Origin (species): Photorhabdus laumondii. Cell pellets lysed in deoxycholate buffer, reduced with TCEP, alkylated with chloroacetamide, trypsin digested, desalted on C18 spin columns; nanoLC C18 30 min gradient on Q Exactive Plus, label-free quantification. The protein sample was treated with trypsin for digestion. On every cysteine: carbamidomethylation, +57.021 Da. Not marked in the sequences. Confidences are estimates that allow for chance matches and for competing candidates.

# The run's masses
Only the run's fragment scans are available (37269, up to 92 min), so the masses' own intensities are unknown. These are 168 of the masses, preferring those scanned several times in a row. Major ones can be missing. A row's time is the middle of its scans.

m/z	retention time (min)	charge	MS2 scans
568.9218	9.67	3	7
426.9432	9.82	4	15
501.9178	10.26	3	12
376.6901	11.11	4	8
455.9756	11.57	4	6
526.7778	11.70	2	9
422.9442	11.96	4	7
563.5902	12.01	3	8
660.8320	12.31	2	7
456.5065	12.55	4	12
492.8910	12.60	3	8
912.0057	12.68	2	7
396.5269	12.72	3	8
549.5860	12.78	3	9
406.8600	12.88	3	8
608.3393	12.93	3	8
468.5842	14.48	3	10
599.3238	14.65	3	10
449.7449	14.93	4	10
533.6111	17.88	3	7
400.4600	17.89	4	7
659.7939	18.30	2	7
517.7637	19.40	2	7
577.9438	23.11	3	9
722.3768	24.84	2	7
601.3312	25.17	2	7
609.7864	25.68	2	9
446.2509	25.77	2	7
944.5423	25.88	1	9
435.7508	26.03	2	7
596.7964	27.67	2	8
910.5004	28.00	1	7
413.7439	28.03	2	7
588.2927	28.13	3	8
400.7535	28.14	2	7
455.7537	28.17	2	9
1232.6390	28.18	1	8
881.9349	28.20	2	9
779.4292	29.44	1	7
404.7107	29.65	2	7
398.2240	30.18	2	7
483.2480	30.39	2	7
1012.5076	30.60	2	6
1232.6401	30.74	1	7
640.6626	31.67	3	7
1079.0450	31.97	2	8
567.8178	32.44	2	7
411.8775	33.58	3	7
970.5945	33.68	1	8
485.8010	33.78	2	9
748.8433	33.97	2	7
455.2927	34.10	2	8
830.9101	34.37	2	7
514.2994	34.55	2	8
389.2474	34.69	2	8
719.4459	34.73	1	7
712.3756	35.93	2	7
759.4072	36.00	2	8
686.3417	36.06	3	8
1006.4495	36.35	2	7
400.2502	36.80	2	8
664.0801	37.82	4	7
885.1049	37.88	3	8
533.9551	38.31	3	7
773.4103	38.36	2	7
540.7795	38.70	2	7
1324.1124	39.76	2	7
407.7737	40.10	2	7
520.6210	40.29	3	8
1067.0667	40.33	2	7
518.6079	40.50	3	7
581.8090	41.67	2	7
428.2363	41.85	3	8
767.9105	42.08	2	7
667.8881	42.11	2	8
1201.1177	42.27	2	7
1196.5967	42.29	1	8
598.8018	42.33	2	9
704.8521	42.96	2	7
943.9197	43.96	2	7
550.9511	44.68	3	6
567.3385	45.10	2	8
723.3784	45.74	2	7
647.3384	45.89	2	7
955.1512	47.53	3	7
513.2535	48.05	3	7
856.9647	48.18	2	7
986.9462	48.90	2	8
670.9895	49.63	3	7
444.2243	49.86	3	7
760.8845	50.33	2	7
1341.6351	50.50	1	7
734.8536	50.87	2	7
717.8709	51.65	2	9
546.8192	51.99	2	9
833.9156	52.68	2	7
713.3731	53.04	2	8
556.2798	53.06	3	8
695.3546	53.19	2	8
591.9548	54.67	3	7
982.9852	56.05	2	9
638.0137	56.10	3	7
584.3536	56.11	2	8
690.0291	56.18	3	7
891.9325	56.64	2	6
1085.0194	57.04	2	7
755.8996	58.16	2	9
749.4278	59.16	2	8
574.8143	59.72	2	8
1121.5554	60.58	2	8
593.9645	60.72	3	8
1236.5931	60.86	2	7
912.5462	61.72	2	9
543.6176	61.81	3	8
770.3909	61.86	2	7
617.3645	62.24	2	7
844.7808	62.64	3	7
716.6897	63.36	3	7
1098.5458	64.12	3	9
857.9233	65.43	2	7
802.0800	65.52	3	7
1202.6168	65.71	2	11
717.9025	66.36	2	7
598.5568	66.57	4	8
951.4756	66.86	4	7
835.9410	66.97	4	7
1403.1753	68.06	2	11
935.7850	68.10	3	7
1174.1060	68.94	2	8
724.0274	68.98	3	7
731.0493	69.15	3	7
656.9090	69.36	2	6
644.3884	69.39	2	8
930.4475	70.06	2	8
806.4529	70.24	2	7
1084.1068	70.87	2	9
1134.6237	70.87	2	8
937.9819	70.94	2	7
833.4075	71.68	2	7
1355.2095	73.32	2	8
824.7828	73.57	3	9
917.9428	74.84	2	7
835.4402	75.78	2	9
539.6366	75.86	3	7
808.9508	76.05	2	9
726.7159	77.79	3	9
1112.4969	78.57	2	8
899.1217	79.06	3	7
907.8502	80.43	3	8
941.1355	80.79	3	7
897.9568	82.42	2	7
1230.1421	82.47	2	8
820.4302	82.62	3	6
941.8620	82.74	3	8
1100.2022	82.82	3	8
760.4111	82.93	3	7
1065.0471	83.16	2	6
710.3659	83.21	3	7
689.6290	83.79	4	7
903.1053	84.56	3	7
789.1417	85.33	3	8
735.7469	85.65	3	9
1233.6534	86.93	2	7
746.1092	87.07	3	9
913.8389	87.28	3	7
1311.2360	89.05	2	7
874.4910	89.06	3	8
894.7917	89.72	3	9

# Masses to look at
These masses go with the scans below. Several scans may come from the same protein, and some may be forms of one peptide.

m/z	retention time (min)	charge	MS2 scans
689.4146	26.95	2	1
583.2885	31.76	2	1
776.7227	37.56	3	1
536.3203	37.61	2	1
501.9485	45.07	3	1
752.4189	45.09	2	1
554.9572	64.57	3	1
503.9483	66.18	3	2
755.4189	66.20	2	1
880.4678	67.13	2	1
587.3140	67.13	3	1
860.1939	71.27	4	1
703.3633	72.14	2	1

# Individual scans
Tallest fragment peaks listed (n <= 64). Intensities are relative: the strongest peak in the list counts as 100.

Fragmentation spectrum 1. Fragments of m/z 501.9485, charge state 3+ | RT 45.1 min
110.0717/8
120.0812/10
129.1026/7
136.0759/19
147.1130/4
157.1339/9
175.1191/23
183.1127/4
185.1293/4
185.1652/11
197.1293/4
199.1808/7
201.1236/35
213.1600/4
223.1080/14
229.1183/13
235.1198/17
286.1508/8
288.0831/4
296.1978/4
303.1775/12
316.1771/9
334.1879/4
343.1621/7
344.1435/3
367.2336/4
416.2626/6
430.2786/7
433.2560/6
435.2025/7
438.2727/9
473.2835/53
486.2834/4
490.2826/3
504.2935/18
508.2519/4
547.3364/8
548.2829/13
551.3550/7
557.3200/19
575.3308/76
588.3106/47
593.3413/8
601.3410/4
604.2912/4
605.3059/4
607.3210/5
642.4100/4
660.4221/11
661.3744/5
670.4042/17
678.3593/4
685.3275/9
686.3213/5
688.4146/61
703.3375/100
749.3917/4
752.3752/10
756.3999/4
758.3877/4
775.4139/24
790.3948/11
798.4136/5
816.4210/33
Best match: HPVVAALLDDGLQR (prob. 99%)
Ion assignments: 703.3375 y6 | 575.3308 b6 | 688.4146 b7 | 473.2835 y4 | 588.3106 y5 | 201.1236 internal-LD-CO | 816.4210 y7 | 175.1191 y1 | 557.3200 b6-H2O | 504.2935 b5 | 235.1198 b2 | 670.4042 b7-H2O | 229.1183 internal-LD | 303.1775 y2 | 660.4221 a7 | 685.3275 y6-H2O | 438.2727 internal-PVVAA | 316.1771 b3-H2O | 157.1339 internal-AL-CO | 286.1508 y2-NH3 | 110.0717 H immonium | 547.3364 a6 | 551.3550 internal-PVVAAL | 416.2626 y3 | 433.2560 b4 | 798.4136 y7-H2O | 686.3213 y6-H2O iso1 | 185.1293 internal-AL | 486.2834 b5-H2O | 296.1978 internal-PVV | 288.0831 internal-DDG | 334.1879 b3 | 197.1293 internal-PV | 367.2336 internal-PVVA | 344.1435 internal-LDD

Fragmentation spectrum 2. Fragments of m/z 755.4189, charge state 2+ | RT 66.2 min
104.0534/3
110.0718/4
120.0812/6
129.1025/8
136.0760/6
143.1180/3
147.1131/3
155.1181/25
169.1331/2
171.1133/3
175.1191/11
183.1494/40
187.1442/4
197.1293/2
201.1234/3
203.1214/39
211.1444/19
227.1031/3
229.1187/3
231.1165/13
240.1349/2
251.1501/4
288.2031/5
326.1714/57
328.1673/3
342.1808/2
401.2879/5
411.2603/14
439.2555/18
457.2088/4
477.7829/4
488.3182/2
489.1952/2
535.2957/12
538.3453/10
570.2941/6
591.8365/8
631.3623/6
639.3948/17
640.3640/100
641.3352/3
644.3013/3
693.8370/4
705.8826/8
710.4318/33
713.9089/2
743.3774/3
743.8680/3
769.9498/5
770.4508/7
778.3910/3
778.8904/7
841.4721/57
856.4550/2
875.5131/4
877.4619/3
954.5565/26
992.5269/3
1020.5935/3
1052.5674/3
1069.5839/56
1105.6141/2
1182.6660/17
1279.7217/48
Best match: VMPLDIMATHLLR (prob. 99%)
Ion assignments: 640.3640 y11++ | 326.1714 internal-PLD | 841.4721 y7 | 1069.5839 y9 | 1279.7217 y11 | 183.1494 internal-PL-CO | 203.1214 a2 | 710.4318 y6 | 954.5565 y8 | 211.1444 internal-PL | 439.2555 internal-PLDI | 1182.6660 y10 | 639.3948 y5 | 231.1165 b2 | 535.2957 y9++ | 175.1191 y1 | 538.3453 y4 | 705.8826 y12++ | 591.8365 y10++ | 570.2941 internal-PLDIM | 631.3623 y11-H2O++ | 288.2031 y2 | 401.2879 y3 | 110.0718 H immonium | 251.1501 internal-HL | 457.2088 internal-MPLD | 477.7829 y8++ | 104.0534 M immonium | 328.1673 b3 | 641.3352 internal-PLDIMA | 201.1234 internal-LD-CO | 229.1187 internal-LD | 342.1808 internal-MPL

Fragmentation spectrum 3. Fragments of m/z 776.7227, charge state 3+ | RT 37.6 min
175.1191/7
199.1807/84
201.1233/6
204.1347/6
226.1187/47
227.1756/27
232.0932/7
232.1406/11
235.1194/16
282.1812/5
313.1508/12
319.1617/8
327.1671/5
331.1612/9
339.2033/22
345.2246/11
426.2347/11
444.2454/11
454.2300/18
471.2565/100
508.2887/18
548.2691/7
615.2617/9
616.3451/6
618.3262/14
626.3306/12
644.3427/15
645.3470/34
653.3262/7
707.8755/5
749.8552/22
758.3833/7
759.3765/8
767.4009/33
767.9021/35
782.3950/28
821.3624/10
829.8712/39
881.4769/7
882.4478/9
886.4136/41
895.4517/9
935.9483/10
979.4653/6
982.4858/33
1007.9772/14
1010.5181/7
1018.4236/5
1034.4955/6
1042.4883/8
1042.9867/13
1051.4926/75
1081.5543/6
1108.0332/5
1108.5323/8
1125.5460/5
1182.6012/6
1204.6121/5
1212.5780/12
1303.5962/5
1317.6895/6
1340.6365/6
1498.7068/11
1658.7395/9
Best match: IISGSVLCGTQSDEVHHYLGR (prob. 99%)
Ion assignments: 199.1807 a2 | 1051.4926 y19++ | 886.4136 y15++ | 829.8712 y14++ | 645.3470 y5 | 227.1756 b2 | 749.8552 y13++ | 508.2887 y4 | 1007.9772 y18++ | 1042.9867 y19-NH3++ | 1212.5780 y10 | 1498.7068 y13 | 232.1406 y2 | 345.2246 y3 | 935.9483 y16++ | 821.3624 y14-NH3++ | 1658.7395 y14 | 331.1612 internal-SGSV | 1042.4883 y19-H2O++ | 1108.5323 y20++ iso1 | 232.0932 internal-SGS | 1010.5181 y8 | 175.1191 y1 | 881.4769 y7 | 979.4653 y17++ | 201.1233 internal-IS | 1340.6365 y11 | 1108.0332 y20++ | 1125.5460 y9
Likely also present: FASTHNDSSAQTVSLEEYVSR (3+, m/z 776.70): 653.3262 y5 | 895.4517 y7 | 982.4858 y8 | 1018.4236 b10 | 1081.5543 y9 | 1182.6012 y10

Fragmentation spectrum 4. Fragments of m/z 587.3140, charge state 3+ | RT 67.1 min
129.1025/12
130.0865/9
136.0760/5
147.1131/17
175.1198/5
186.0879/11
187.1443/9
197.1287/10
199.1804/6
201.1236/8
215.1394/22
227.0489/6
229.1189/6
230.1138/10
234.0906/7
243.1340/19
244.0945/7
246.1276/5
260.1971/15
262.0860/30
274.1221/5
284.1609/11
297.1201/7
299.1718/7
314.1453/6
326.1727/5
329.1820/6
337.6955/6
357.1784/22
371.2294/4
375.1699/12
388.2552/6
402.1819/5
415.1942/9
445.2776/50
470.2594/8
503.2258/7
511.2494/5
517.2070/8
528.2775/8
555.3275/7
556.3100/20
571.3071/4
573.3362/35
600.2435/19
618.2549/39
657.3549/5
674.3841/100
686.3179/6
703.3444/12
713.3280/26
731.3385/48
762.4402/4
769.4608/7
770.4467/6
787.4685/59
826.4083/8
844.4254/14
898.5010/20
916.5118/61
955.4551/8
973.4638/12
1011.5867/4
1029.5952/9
Best match: TCLGADLLELTQGQLK (prob. 99%)
Ion assignments: 674.3841 y6 | 916.5118 y8 | 787.4685 y7 | 445.2776 y4 | 731.3385 b7 | 618.2549 b6 | 573.3362 y5 | 262.0860 b2 | 713.3280 b7-H2O | 215.1394 internal-LT | 357.1784 internal-LGAD | 556.3100 y5-NH3 | 898.5010 y8-H2O | 600.2435 b6-H2O | 243.1340 internal-LE | 147.1131 y1 | 260.1971 y2 | 844.4254 b8 | 129.1025 y1-H2O | 973.4638 b9 | 703.3444 a7 | 375.1699 b3 | 186.0879 internal-QG | 230.1138 internal-TQ | 197.1287 internal-LT-H2O | 415.1942 internal-TQGQ | 130.0865 y1-NH3 | 187.1443 internal-LT-CO | 1029.5952 y9 | 201.1236 internal-DL-CO | 826.4083 b8-H2O | 955.4551 b9-H2O | 299.1718 internal-GQL | 234.0906 a2 | 244.0945 internal-GAD | 503.2258 b5 | 769.4608 y7-H2O | 314.1453 internal-QGQ | 337.6955 y6++ | 329.1820 y6-NH3++ | 388.2552 y3 | 229.1189 internal-DL | 770.4467 y7-NH3 | 246.1276 internal-CL-CO | 274.1221 internal-CL | 657.3549 y6-NH3 | 402.1819 internal-CLGA | 371.2294 y3-NH3 | 1011.5867 y9-H2O

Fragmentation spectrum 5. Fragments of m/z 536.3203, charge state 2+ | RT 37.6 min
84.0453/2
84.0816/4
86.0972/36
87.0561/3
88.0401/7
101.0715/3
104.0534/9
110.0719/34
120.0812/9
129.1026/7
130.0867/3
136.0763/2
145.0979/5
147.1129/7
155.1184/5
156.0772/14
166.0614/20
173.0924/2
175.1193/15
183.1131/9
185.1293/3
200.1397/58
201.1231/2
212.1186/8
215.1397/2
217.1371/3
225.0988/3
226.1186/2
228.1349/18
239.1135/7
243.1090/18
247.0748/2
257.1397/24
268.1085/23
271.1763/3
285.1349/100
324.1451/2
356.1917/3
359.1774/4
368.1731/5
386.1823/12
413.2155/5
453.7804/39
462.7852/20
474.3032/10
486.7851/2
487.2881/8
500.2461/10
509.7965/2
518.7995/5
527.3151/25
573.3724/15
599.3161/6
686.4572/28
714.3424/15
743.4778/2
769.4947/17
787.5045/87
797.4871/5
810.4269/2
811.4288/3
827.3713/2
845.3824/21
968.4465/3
Best match: FHTLVSVLR (prob. 99%)
Ion assignments: 285.1349 b2 | 787.5045 y7 | 453.7804 y8-H2O++ | 86.0972 L/I immonium | 110.0719 H immonium | 686.4572 y6 | 527.3151 parent-H2O++ | 257.1397 a2 | 462.7852 y8++ | 769.4947 y7-H2O | 573.3724 y5 | 175.1193 y1 | 386.1823 b3 | 474.3032 y4 | 120.0812 F immonium | 239.1135 internal-HT | 368.1731 b3-H2O | 271.1763 y2-NH3 | 215.1397 internal-TL

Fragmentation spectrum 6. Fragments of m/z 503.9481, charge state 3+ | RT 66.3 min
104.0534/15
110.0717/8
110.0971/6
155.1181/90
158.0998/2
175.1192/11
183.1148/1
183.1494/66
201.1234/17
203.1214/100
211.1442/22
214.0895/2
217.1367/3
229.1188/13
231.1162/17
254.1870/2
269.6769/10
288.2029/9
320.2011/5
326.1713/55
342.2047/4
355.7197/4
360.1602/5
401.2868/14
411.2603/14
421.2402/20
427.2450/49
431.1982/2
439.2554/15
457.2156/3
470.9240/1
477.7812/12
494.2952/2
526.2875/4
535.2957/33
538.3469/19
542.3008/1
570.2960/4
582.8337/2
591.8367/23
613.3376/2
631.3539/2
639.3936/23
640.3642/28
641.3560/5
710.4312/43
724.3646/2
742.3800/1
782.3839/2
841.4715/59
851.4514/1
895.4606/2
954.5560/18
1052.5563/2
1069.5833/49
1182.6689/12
The same neutral mass as scan 2, in a different charge state and at about the same time. Recurring here: scan 2's y7, y8, y8++, y9, y9++, y10, y10++ and y11++.
Best match: VMPLDIMATHLLR (prob. 99%)
Ion assignments: 203.1214 a2 | 183.1494 internal-PL-CO | 841.4715 y7 | 326.1713 internal-PLD | 427.2450 y11+++ | 1069.5833 y9 | 710.4312 y6 | 535.2957 y9++ | 640.3642 y11++ | 591.8367 y10++ | 639.3936 y5 | 211.1442 internal-PL | 421.2402 y7++ | 538.3469 y4 | 954.5560 y8 | 201.1234 internal-LD-CO | 231.1162 b2 | 104.0534 M immonium | 439.2554 internal-PLDI | 401.2868 y3 | 229.1188 internal-LD | 477.7812 y8++ | 1182.6689 y10 | 175.1192 y1 | 269.6769 y4++ | 288.2029 y2 | 110.0717 H immonium | 320.2011 y5++ | 360.1602 internal-DIM | 342.2047 internal-LDI | 570.2960 internal-PLDIM | 355.7197 y6++ | 526.2875 y9-H2O++ | 457.2156 internal-MPLD | 431.1982 internal-DIMA | 1052.5563 y9-NH3 | 582.8337 y10-H2O++ | 631.3539 y11-H2O++ | 470.9240 y12+++

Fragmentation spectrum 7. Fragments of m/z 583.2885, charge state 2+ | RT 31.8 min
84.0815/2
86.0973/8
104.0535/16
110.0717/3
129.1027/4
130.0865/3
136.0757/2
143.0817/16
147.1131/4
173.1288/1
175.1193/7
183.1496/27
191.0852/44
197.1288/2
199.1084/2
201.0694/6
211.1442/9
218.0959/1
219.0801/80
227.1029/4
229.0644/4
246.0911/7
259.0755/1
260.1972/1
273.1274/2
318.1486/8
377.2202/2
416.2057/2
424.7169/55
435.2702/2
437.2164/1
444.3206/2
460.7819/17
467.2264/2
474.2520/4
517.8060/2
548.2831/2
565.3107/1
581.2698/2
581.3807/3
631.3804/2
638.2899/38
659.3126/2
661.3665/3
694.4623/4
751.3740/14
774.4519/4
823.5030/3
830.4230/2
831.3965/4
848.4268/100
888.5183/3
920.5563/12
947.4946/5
Best match: SMVPIGNYER (prob. 99%)
Ion assignments: 848.4268 y7 | 219.0801 b2 | 424.7169 y7++ | 191.0852 a2 | 638.2899 y5 | 183.1496 internal-PI-CO | 104.0535 M immonium | 751.3740 y6 | 211.1442 internal-PI | 86.0973 L/I immonium | 318.1486 b3 | 175.1193 y1 | 201.0694 b2-H2O | 947.4946 y8 | 831.3965 y7-NH3 | 474.2520 y8++ | 197.1288 internal-VP | 830.4230 y7-H2O | 581.2698 y4 | 136.0757 Y immonium | 416.2057 y7-NH3++ | 467.2264 y3
Likely also present: MNPELHALIK (2+, m/z 583.32): 147.1131 y1 | 246.0911 b2 | 260.1972 y2 | 444.3206 y4 | 581.3807 y5 | 694.4623 y6 | 823.5030 y7 | 920.5563 y8

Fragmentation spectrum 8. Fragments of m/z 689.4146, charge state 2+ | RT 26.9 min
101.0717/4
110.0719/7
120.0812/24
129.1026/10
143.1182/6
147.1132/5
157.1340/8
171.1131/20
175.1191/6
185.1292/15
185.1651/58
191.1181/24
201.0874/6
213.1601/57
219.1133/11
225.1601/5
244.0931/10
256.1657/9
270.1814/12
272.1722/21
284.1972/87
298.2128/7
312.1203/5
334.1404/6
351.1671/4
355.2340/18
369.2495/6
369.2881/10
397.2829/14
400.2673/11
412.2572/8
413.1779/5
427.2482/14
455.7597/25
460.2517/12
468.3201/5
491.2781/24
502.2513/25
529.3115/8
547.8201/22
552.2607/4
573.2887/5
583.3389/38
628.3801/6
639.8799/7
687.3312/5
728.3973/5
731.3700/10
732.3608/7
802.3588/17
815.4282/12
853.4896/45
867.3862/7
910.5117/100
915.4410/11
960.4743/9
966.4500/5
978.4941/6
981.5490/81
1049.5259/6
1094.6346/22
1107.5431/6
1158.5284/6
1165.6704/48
Best match: VIALAGPQVEKPR (prob. 99%)
Ion assignments: 910.5117 y8 | 284.1972 b3 | 981.5490 y9 | 185.1651 a2 | 213.1601 b2 | 1165.6704 y11 | 853.4896 y7 | 583.3389 y11++ | 455.7597 y8++ | 491.2781 y9++ | 547.8201 y10++ | 1094.6346 y10 | 272.1722 y2 | 185.1292 internal-IA | 427.2482 y7++ | 397.2829 b4 | 400.2673 y3 | 369.2881 a4 | 256.1657 internal-ALA | 529.3115 y4 | 157.1340 internal-IA-CO | 639.8799 y12++ | 298.2128 internal-IAL | 369.2495 internal-IALA | 628.3801 y5 | 175.1191 y1 | 468.3201 b5 | 101.0717 Q immonium

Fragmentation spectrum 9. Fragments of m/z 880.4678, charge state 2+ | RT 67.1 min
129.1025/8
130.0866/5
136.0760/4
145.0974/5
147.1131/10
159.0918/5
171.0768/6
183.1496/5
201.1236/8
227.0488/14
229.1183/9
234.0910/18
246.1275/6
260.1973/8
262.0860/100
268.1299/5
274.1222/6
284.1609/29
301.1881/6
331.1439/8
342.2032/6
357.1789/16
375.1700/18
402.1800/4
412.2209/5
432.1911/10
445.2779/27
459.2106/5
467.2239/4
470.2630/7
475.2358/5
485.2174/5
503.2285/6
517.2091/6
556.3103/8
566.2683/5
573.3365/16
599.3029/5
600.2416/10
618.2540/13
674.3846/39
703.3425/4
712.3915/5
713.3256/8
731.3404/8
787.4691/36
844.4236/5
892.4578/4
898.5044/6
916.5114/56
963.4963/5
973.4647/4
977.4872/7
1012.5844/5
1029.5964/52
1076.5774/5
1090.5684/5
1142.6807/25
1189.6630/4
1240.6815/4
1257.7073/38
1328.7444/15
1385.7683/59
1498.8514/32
Same neutral mass as scan 4, at another charge and at about the same time. The peaks in common include scan 4's y1, y2, y4, y5, y6, y7, y8 and y9.
Best match: TCLGADLLELTQGQLK (prob. 99%)
Ion assignments: 262.0860 b2 | 1385.7683 y13 | 916.5114 y8 | 1029.5964 y9 | 674.3846 y6 | 1257.7073 y11 | 787.4691 y7 | 1498.8514 y14 | 445.2779 y4 | 1142.6807 y10 | 234.0910 a2 | 375.1700 b3 | 573.3365 y5 | 357.1789 internal-LGAD | 1328.7444 y12 | 618.2540 b6 | 147.1131 y1 | 432.1911 b4 | 600.2416 b6-H2O | 229.1183 internal-DL | 556.3103 y5-NH3 | 260.1973 y2 | 129.1025 y1-H2O | 731.3404 b7 | 713.3256 b7-H2O | 201.1236 internal-DL-CO | 331.1439 internal-CLG | 503.2285 b5 | 342.2032 internal-DLL | 274.1222 internal-CL | 898.5044 y8-H2O | 246.1275 internal-CL-CO | 475.2358 a5 | 485.2174 b5-H2O | 130.0866 y1-NH3 | 844.4236 b8 | 1240.6815 y11-NH3 | 402.1800 internal-CLGA | 703.3425 a7 | 973.4647 b9

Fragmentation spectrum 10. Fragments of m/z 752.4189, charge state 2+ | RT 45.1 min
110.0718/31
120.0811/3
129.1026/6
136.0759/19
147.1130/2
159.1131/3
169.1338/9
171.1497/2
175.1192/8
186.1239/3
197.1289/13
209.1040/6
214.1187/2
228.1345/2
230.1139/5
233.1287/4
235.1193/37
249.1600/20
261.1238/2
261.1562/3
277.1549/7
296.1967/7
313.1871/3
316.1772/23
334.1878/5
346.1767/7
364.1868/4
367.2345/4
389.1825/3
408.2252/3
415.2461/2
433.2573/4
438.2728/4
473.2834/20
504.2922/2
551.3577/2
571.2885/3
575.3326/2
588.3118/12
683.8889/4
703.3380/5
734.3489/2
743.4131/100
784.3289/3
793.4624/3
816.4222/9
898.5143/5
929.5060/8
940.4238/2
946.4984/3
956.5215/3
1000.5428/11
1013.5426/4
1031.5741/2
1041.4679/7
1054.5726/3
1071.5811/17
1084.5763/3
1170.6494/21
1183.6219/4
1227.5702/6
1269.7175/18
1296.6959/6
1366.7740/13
Same neutral mass as scan 1, in a different charge state and at about the same time. Recurring here: scan 1's b4, b5, b6, y1, y4, y5, y6 and y7.
Best match: HPVVAALLDDGLQR (prob. 99%)
Ion assignments: 743.4131 parent-H2O++ | 235.1193 b2 | 110.0718 H immonium | 316.1772 b3-H2O | 1170.6494 y11 | 473.2834 y4 | 1269.7175 y12 | 1071.5811 y10 | 197.1289 internal-PV | 1366.7740 y13 | 588.3118 y5 | 1000.5428 y9 | 169.1338 internal-PV-CO | 816.4222 y7 | 929.5060 y8 | 175.1192 y1 | 296.1967 internal-PVV | 703.3380 y6 | 334.1878 b3 | 898.5143 b9-H2O | 683.8889 y13++ | 1013.5426 b10-H2O | 367.2345 internal-PVVA | 433.2573 b4 | 438.2728 internal-PVVAA | 571.2885 y5-NH3 | 551.3577 internal-PVVAAL | 504.2922 b5 | 575.3326 b6 | 415.2461 b4-H2O

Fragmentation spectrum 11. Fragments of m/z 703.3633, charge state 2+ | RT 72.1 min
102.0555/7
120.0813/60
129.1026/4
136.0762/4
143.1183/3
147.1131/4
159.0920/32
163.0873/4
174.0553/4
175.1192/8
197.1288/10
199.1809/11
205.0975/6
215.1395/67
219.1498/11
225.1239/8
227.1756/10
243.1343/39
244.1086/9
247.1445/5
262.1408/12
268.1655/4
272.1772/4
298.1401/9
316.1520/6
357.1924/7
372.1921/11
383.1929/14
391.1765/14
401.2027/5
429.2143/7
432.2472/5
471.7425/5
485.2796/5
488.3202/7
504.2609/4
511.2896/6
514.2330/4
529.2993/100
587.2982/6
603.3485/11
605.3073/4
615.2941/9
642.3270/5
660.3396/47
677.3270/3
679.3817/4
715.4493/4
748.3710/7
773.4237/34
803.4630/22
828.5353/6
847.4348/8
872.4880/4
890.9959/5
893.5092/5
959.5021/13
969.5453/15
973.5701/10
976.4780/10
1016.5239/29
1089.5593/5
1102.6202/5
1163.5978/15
Best match: ELFGWIMPGIDK (prob. 99%)
Ion assignments: 529.2993 y5 | 215.1395 a2 | 120.0813 F immonium | 660.3396 y6 | 243.1343 b2 | 773.4237 y7 | 159.0920 W immonium | 1016.5239 y9 | 1163.5978 y10 | 391.1765 internal-FGW | 383.1929 internal-PGID | 959.5021 y8 | 262.1408 y2 | 372.1921 b3-H2O | 244.1086 internal-GW | 615.2941 b5-H2O | 225.1239 b2-H2O | 357.1924 internal-GWI | 429.2143 b4-H2O | 102.0555 a1 | 511.2896 y5-H2O | 205.0975 internal-FG | 471.7425 y8-NH3++ | 432.2472 y4 | 642.3270 y6-H2O | 504.2609 internal-LFGW | 147.1131 y1 | 268.1655 internal-PGI | 129.1026 y1-H2O

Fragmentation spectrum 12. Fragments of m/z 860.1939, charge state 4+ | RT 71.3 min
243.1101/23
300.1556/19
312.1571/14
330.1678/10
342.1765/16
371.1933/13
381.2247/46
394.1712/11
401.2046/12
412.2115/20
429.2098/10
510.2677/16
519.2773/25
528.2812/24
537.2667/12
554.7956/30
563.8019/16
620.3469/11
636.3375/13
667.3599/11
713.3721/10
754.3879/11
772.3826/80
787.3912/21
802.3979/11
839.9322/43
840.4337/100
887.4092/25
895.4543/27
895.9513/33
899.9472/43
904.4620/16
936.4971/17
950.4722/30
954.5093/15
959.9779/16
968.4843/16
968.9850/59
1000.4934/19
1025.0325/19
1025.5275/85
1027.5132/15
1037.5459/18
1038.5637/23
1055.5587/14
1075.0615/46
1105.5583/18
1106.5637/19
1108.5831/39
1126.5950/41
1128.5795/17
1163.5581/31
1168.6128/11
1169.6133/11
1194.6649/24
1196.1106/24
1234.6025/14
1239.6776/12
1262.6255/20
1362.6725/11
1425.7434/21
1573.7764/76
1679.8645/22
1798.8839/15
Best match: MTLLHASSITALADITPQPDVVYLDPMYPHK (prob. 99%)
Ion assignments: 772.3826 y6 | 1573.7764 y13 | 381.2247 y3 | 899.9472 y15++ | 1126.5950 b11 | 1108.5831 b11-H2O | 1163.5581 y9 | 950.4722 y16++ | 554.7956 b11-H2O++ | 895.4543 y24+++ | 887.4092 y7 | 519.2773 b10-H2O++ | 528.2812 b10++ | 1038.5637 b10-H2O iso1 | 1425.7434 b14 | 787.3912 y13++ | 1262.6255 y10 | 412.2115 b8-H2O++ | 300.1556 internal-LAD | 1000.4934 y8 | 1037.5459 b10-H2O | 936.4971 b9-H2O | 563.8019 b11++ | 954.5093 b9 | 1798.8839 y15 | 1055.5587 b10 | 312.1571 internal-PDV | 636.3375 internal-PQPDVV | 371.1933 internal-ALAD | 401.2046 internal-ADIT | 1239.6776 b12 | 537.2667 internal-PQPDV | 667.3599 b6 | 754.3879 b7 | 620.3469 b12++ | 330.1678 internal-DIT | 713.3721 b14++

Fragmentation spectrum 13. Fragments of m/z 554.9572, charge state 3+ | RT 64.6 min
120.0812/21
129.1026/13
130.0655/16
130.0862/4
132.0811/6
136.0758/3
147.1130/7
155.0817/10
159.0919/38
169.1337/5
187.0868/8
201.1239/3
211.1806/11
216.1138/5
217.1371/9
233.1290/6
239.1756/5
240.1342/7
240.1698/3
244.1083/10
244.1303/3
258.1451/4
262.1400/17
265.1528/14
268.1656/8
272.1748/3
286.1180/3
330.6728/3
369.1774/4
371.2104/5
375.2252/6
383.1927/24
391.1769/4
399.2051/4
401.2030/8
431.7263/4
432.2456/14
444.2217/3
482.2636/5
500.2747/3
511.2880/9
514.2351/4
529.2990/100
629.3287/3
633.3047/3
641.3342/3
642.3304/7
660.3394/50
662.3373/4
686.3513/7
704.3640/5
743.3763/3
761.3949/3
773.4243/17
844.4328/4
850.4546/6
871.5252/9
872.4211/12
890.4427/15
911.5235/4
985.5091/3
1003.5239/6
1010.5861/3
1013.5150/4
Compared with scan 11, this peptide measures about 257.14 Da heavier. Recurring here: that scan's y1, y2, y4, y5, y6 and y7. Shifted by that mass: that scan's b2 to 500.2747 (b4 here).
Best match: EKELFGWIMPGIDK (prob. 99%)
Ion assignments: 529.2990 y5 | 660.3394 y6 | 159.0919 W immonium | 383.1927 internal-PGID | 120.0812 F immonium | 773.4243 y7 | 262.1400 y2 | 890.4427 b7 | 265.1528 y5++ | 432.2456 y4 | 129.1026 y1-H2O | 155.0817 internal-PG | 244.1083 internal-GW | 511.2880 y5-H2O | 268.1656 internal-PGI | 642.3304 y6-H2O | 147.1130 y1 | 240.1342 b2-H2O | 686.3513 b6-H2O | 1003.5239 b8 | 375.2252 y3 | 704.3640 b6 | 482.2636 b4-H2O | 216.1138 internal-GW-CO | 391.1769 internal-FGW | 130.0862 y1-NH3 | 369.1774 b3-H2O | 399.2051 internal-IMPG | 258.1451 b2 | 985.5091 b8-H2O | 629.3287 b5-H2O | 244.1303 y2-H2O | 500.2747 b4 | 330.6728 y6++ | 286.1180 internal-MPG

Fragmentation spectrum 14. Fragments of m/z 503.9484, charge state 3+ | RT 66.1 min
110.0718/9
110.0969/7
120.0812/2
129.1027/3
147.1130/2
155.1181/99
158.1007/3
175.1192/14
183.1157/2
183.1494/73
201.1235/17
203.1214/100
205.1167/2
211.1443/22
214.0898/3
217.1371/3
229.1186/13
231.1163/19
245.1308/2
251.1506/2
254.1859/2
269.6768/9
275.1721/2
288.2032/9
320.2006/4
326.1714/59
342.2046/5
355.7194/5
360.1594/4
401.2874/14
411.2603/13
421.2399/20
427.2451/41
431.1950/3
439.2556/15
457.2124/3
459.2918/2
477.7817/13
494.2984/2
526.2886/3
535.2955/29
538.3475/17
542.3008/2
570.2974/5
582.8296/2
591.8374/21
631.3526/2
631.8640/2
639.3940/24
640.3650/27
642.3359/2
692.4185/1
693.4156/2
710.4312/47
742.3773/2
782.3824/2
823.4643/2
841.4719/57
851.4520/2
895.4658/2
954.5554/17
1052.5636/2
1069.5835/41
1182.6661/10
The same neutral mass as scan 2, at another charge and at about the same time. Shared peaks include that scan's y7, y8, y8++, y9, y9++, y10, y10++ and y11++.
Best match: VMPLDIMATHLLR (prob. 99%)
Ion assignments: 203.1214 a2 | 183.1494 internal-PL-CO | 326.1714 internal-PLD | 841.4719 y7 | 710.4312 y6 | 427.2451 y11+++ | 1069.5835 y9 | 535.2955 y9++ | 640.3650 y11++ | 639.3940 y5 | 211.1443 internal-PL | 591.8374 y10++ | 421.2399 y7++ | 231.1163 b2 | 954.5554 y8 | 538.3475 y4 | 201.1235 internal-LD-CO | 439.2556 internal-PLDI | 401.2874 y3 | 175.1192 y1 | 477.7817 y8++ | 229.1186 internal-LD | 1182.6661 y10 | 288.2032 y2 | 110.0718 H immonium | 269.6768 y4++ | 342.2046 internal-LDI | 355.7194 y6++ | 570.2974 internal-PLDIM | 320.2006 y5++ | 360.1594 internal-DIM | 217.1371 internal-IM-CO | 457.2124 internal-MPLD | 526.2886 y9-H2O++ | 431.1950 internal-DIMA | 1052.5636 y9-NH3 | 823.4643 y7-H2O | 631.3526 y11-H2O++ | 582.8296 y10-H2O++ | 631.8640 y11-H2O++ iso1 | 251.1506 internal-HL | 245.1308 internal-IM | 692.4185 y6-H2O

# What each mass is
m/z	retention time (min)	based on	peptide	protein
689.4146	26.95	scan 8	VIALAGPQVEKPR	nqrA
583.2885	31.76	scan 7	SMVPIGNYER	nqrA
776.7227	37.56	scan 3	IISGSVLCGTQSDEVHHYLGR	nqrA
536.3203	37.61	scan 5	FHTLVSVLR	nqrA
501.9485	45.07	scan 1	HPVVAALLDDGLQR	rsmJ
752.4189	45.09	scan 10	HPVVAALLDDGLQR	rsmJ
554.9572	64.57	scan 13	EKELFGWIMPGIDK	nqrA
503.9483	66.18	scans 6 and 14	VMPLDIMATHLLR	nqrA
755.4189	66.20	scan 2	VMPLDIMATHLLR	nqrA
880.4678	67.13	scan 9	TCLGADLLELTQGQLK	nqrA
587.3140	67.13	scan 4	TCLGADLLELTQGQLK	nqrA
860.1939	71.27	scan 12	MTLLHASSITALADITPQPDVVYLDPMYPHK	rsmJ
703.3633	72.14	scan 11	ELFGWIMPGIDK	nqrA

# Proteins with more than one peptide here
- Scans 1, 10 and 12: 2 peptides of Ribosomal RNA small subunit methyltransferase J (rsmJ, Q7NA24). These scans cover residues 119-132 and 147-177 of its 247 residues.
- Scans 2, 3, 4, 5, 6, 7, 8, 9, 11, 13 and 14: 8 peptides of Na(+)-translocating NADH-quinone reductase subunit A (nqrA, Q7N7F4). These scans cover residues 262-274, 278-293, 299-328, 332-345 and 374-396 of its 447 residues.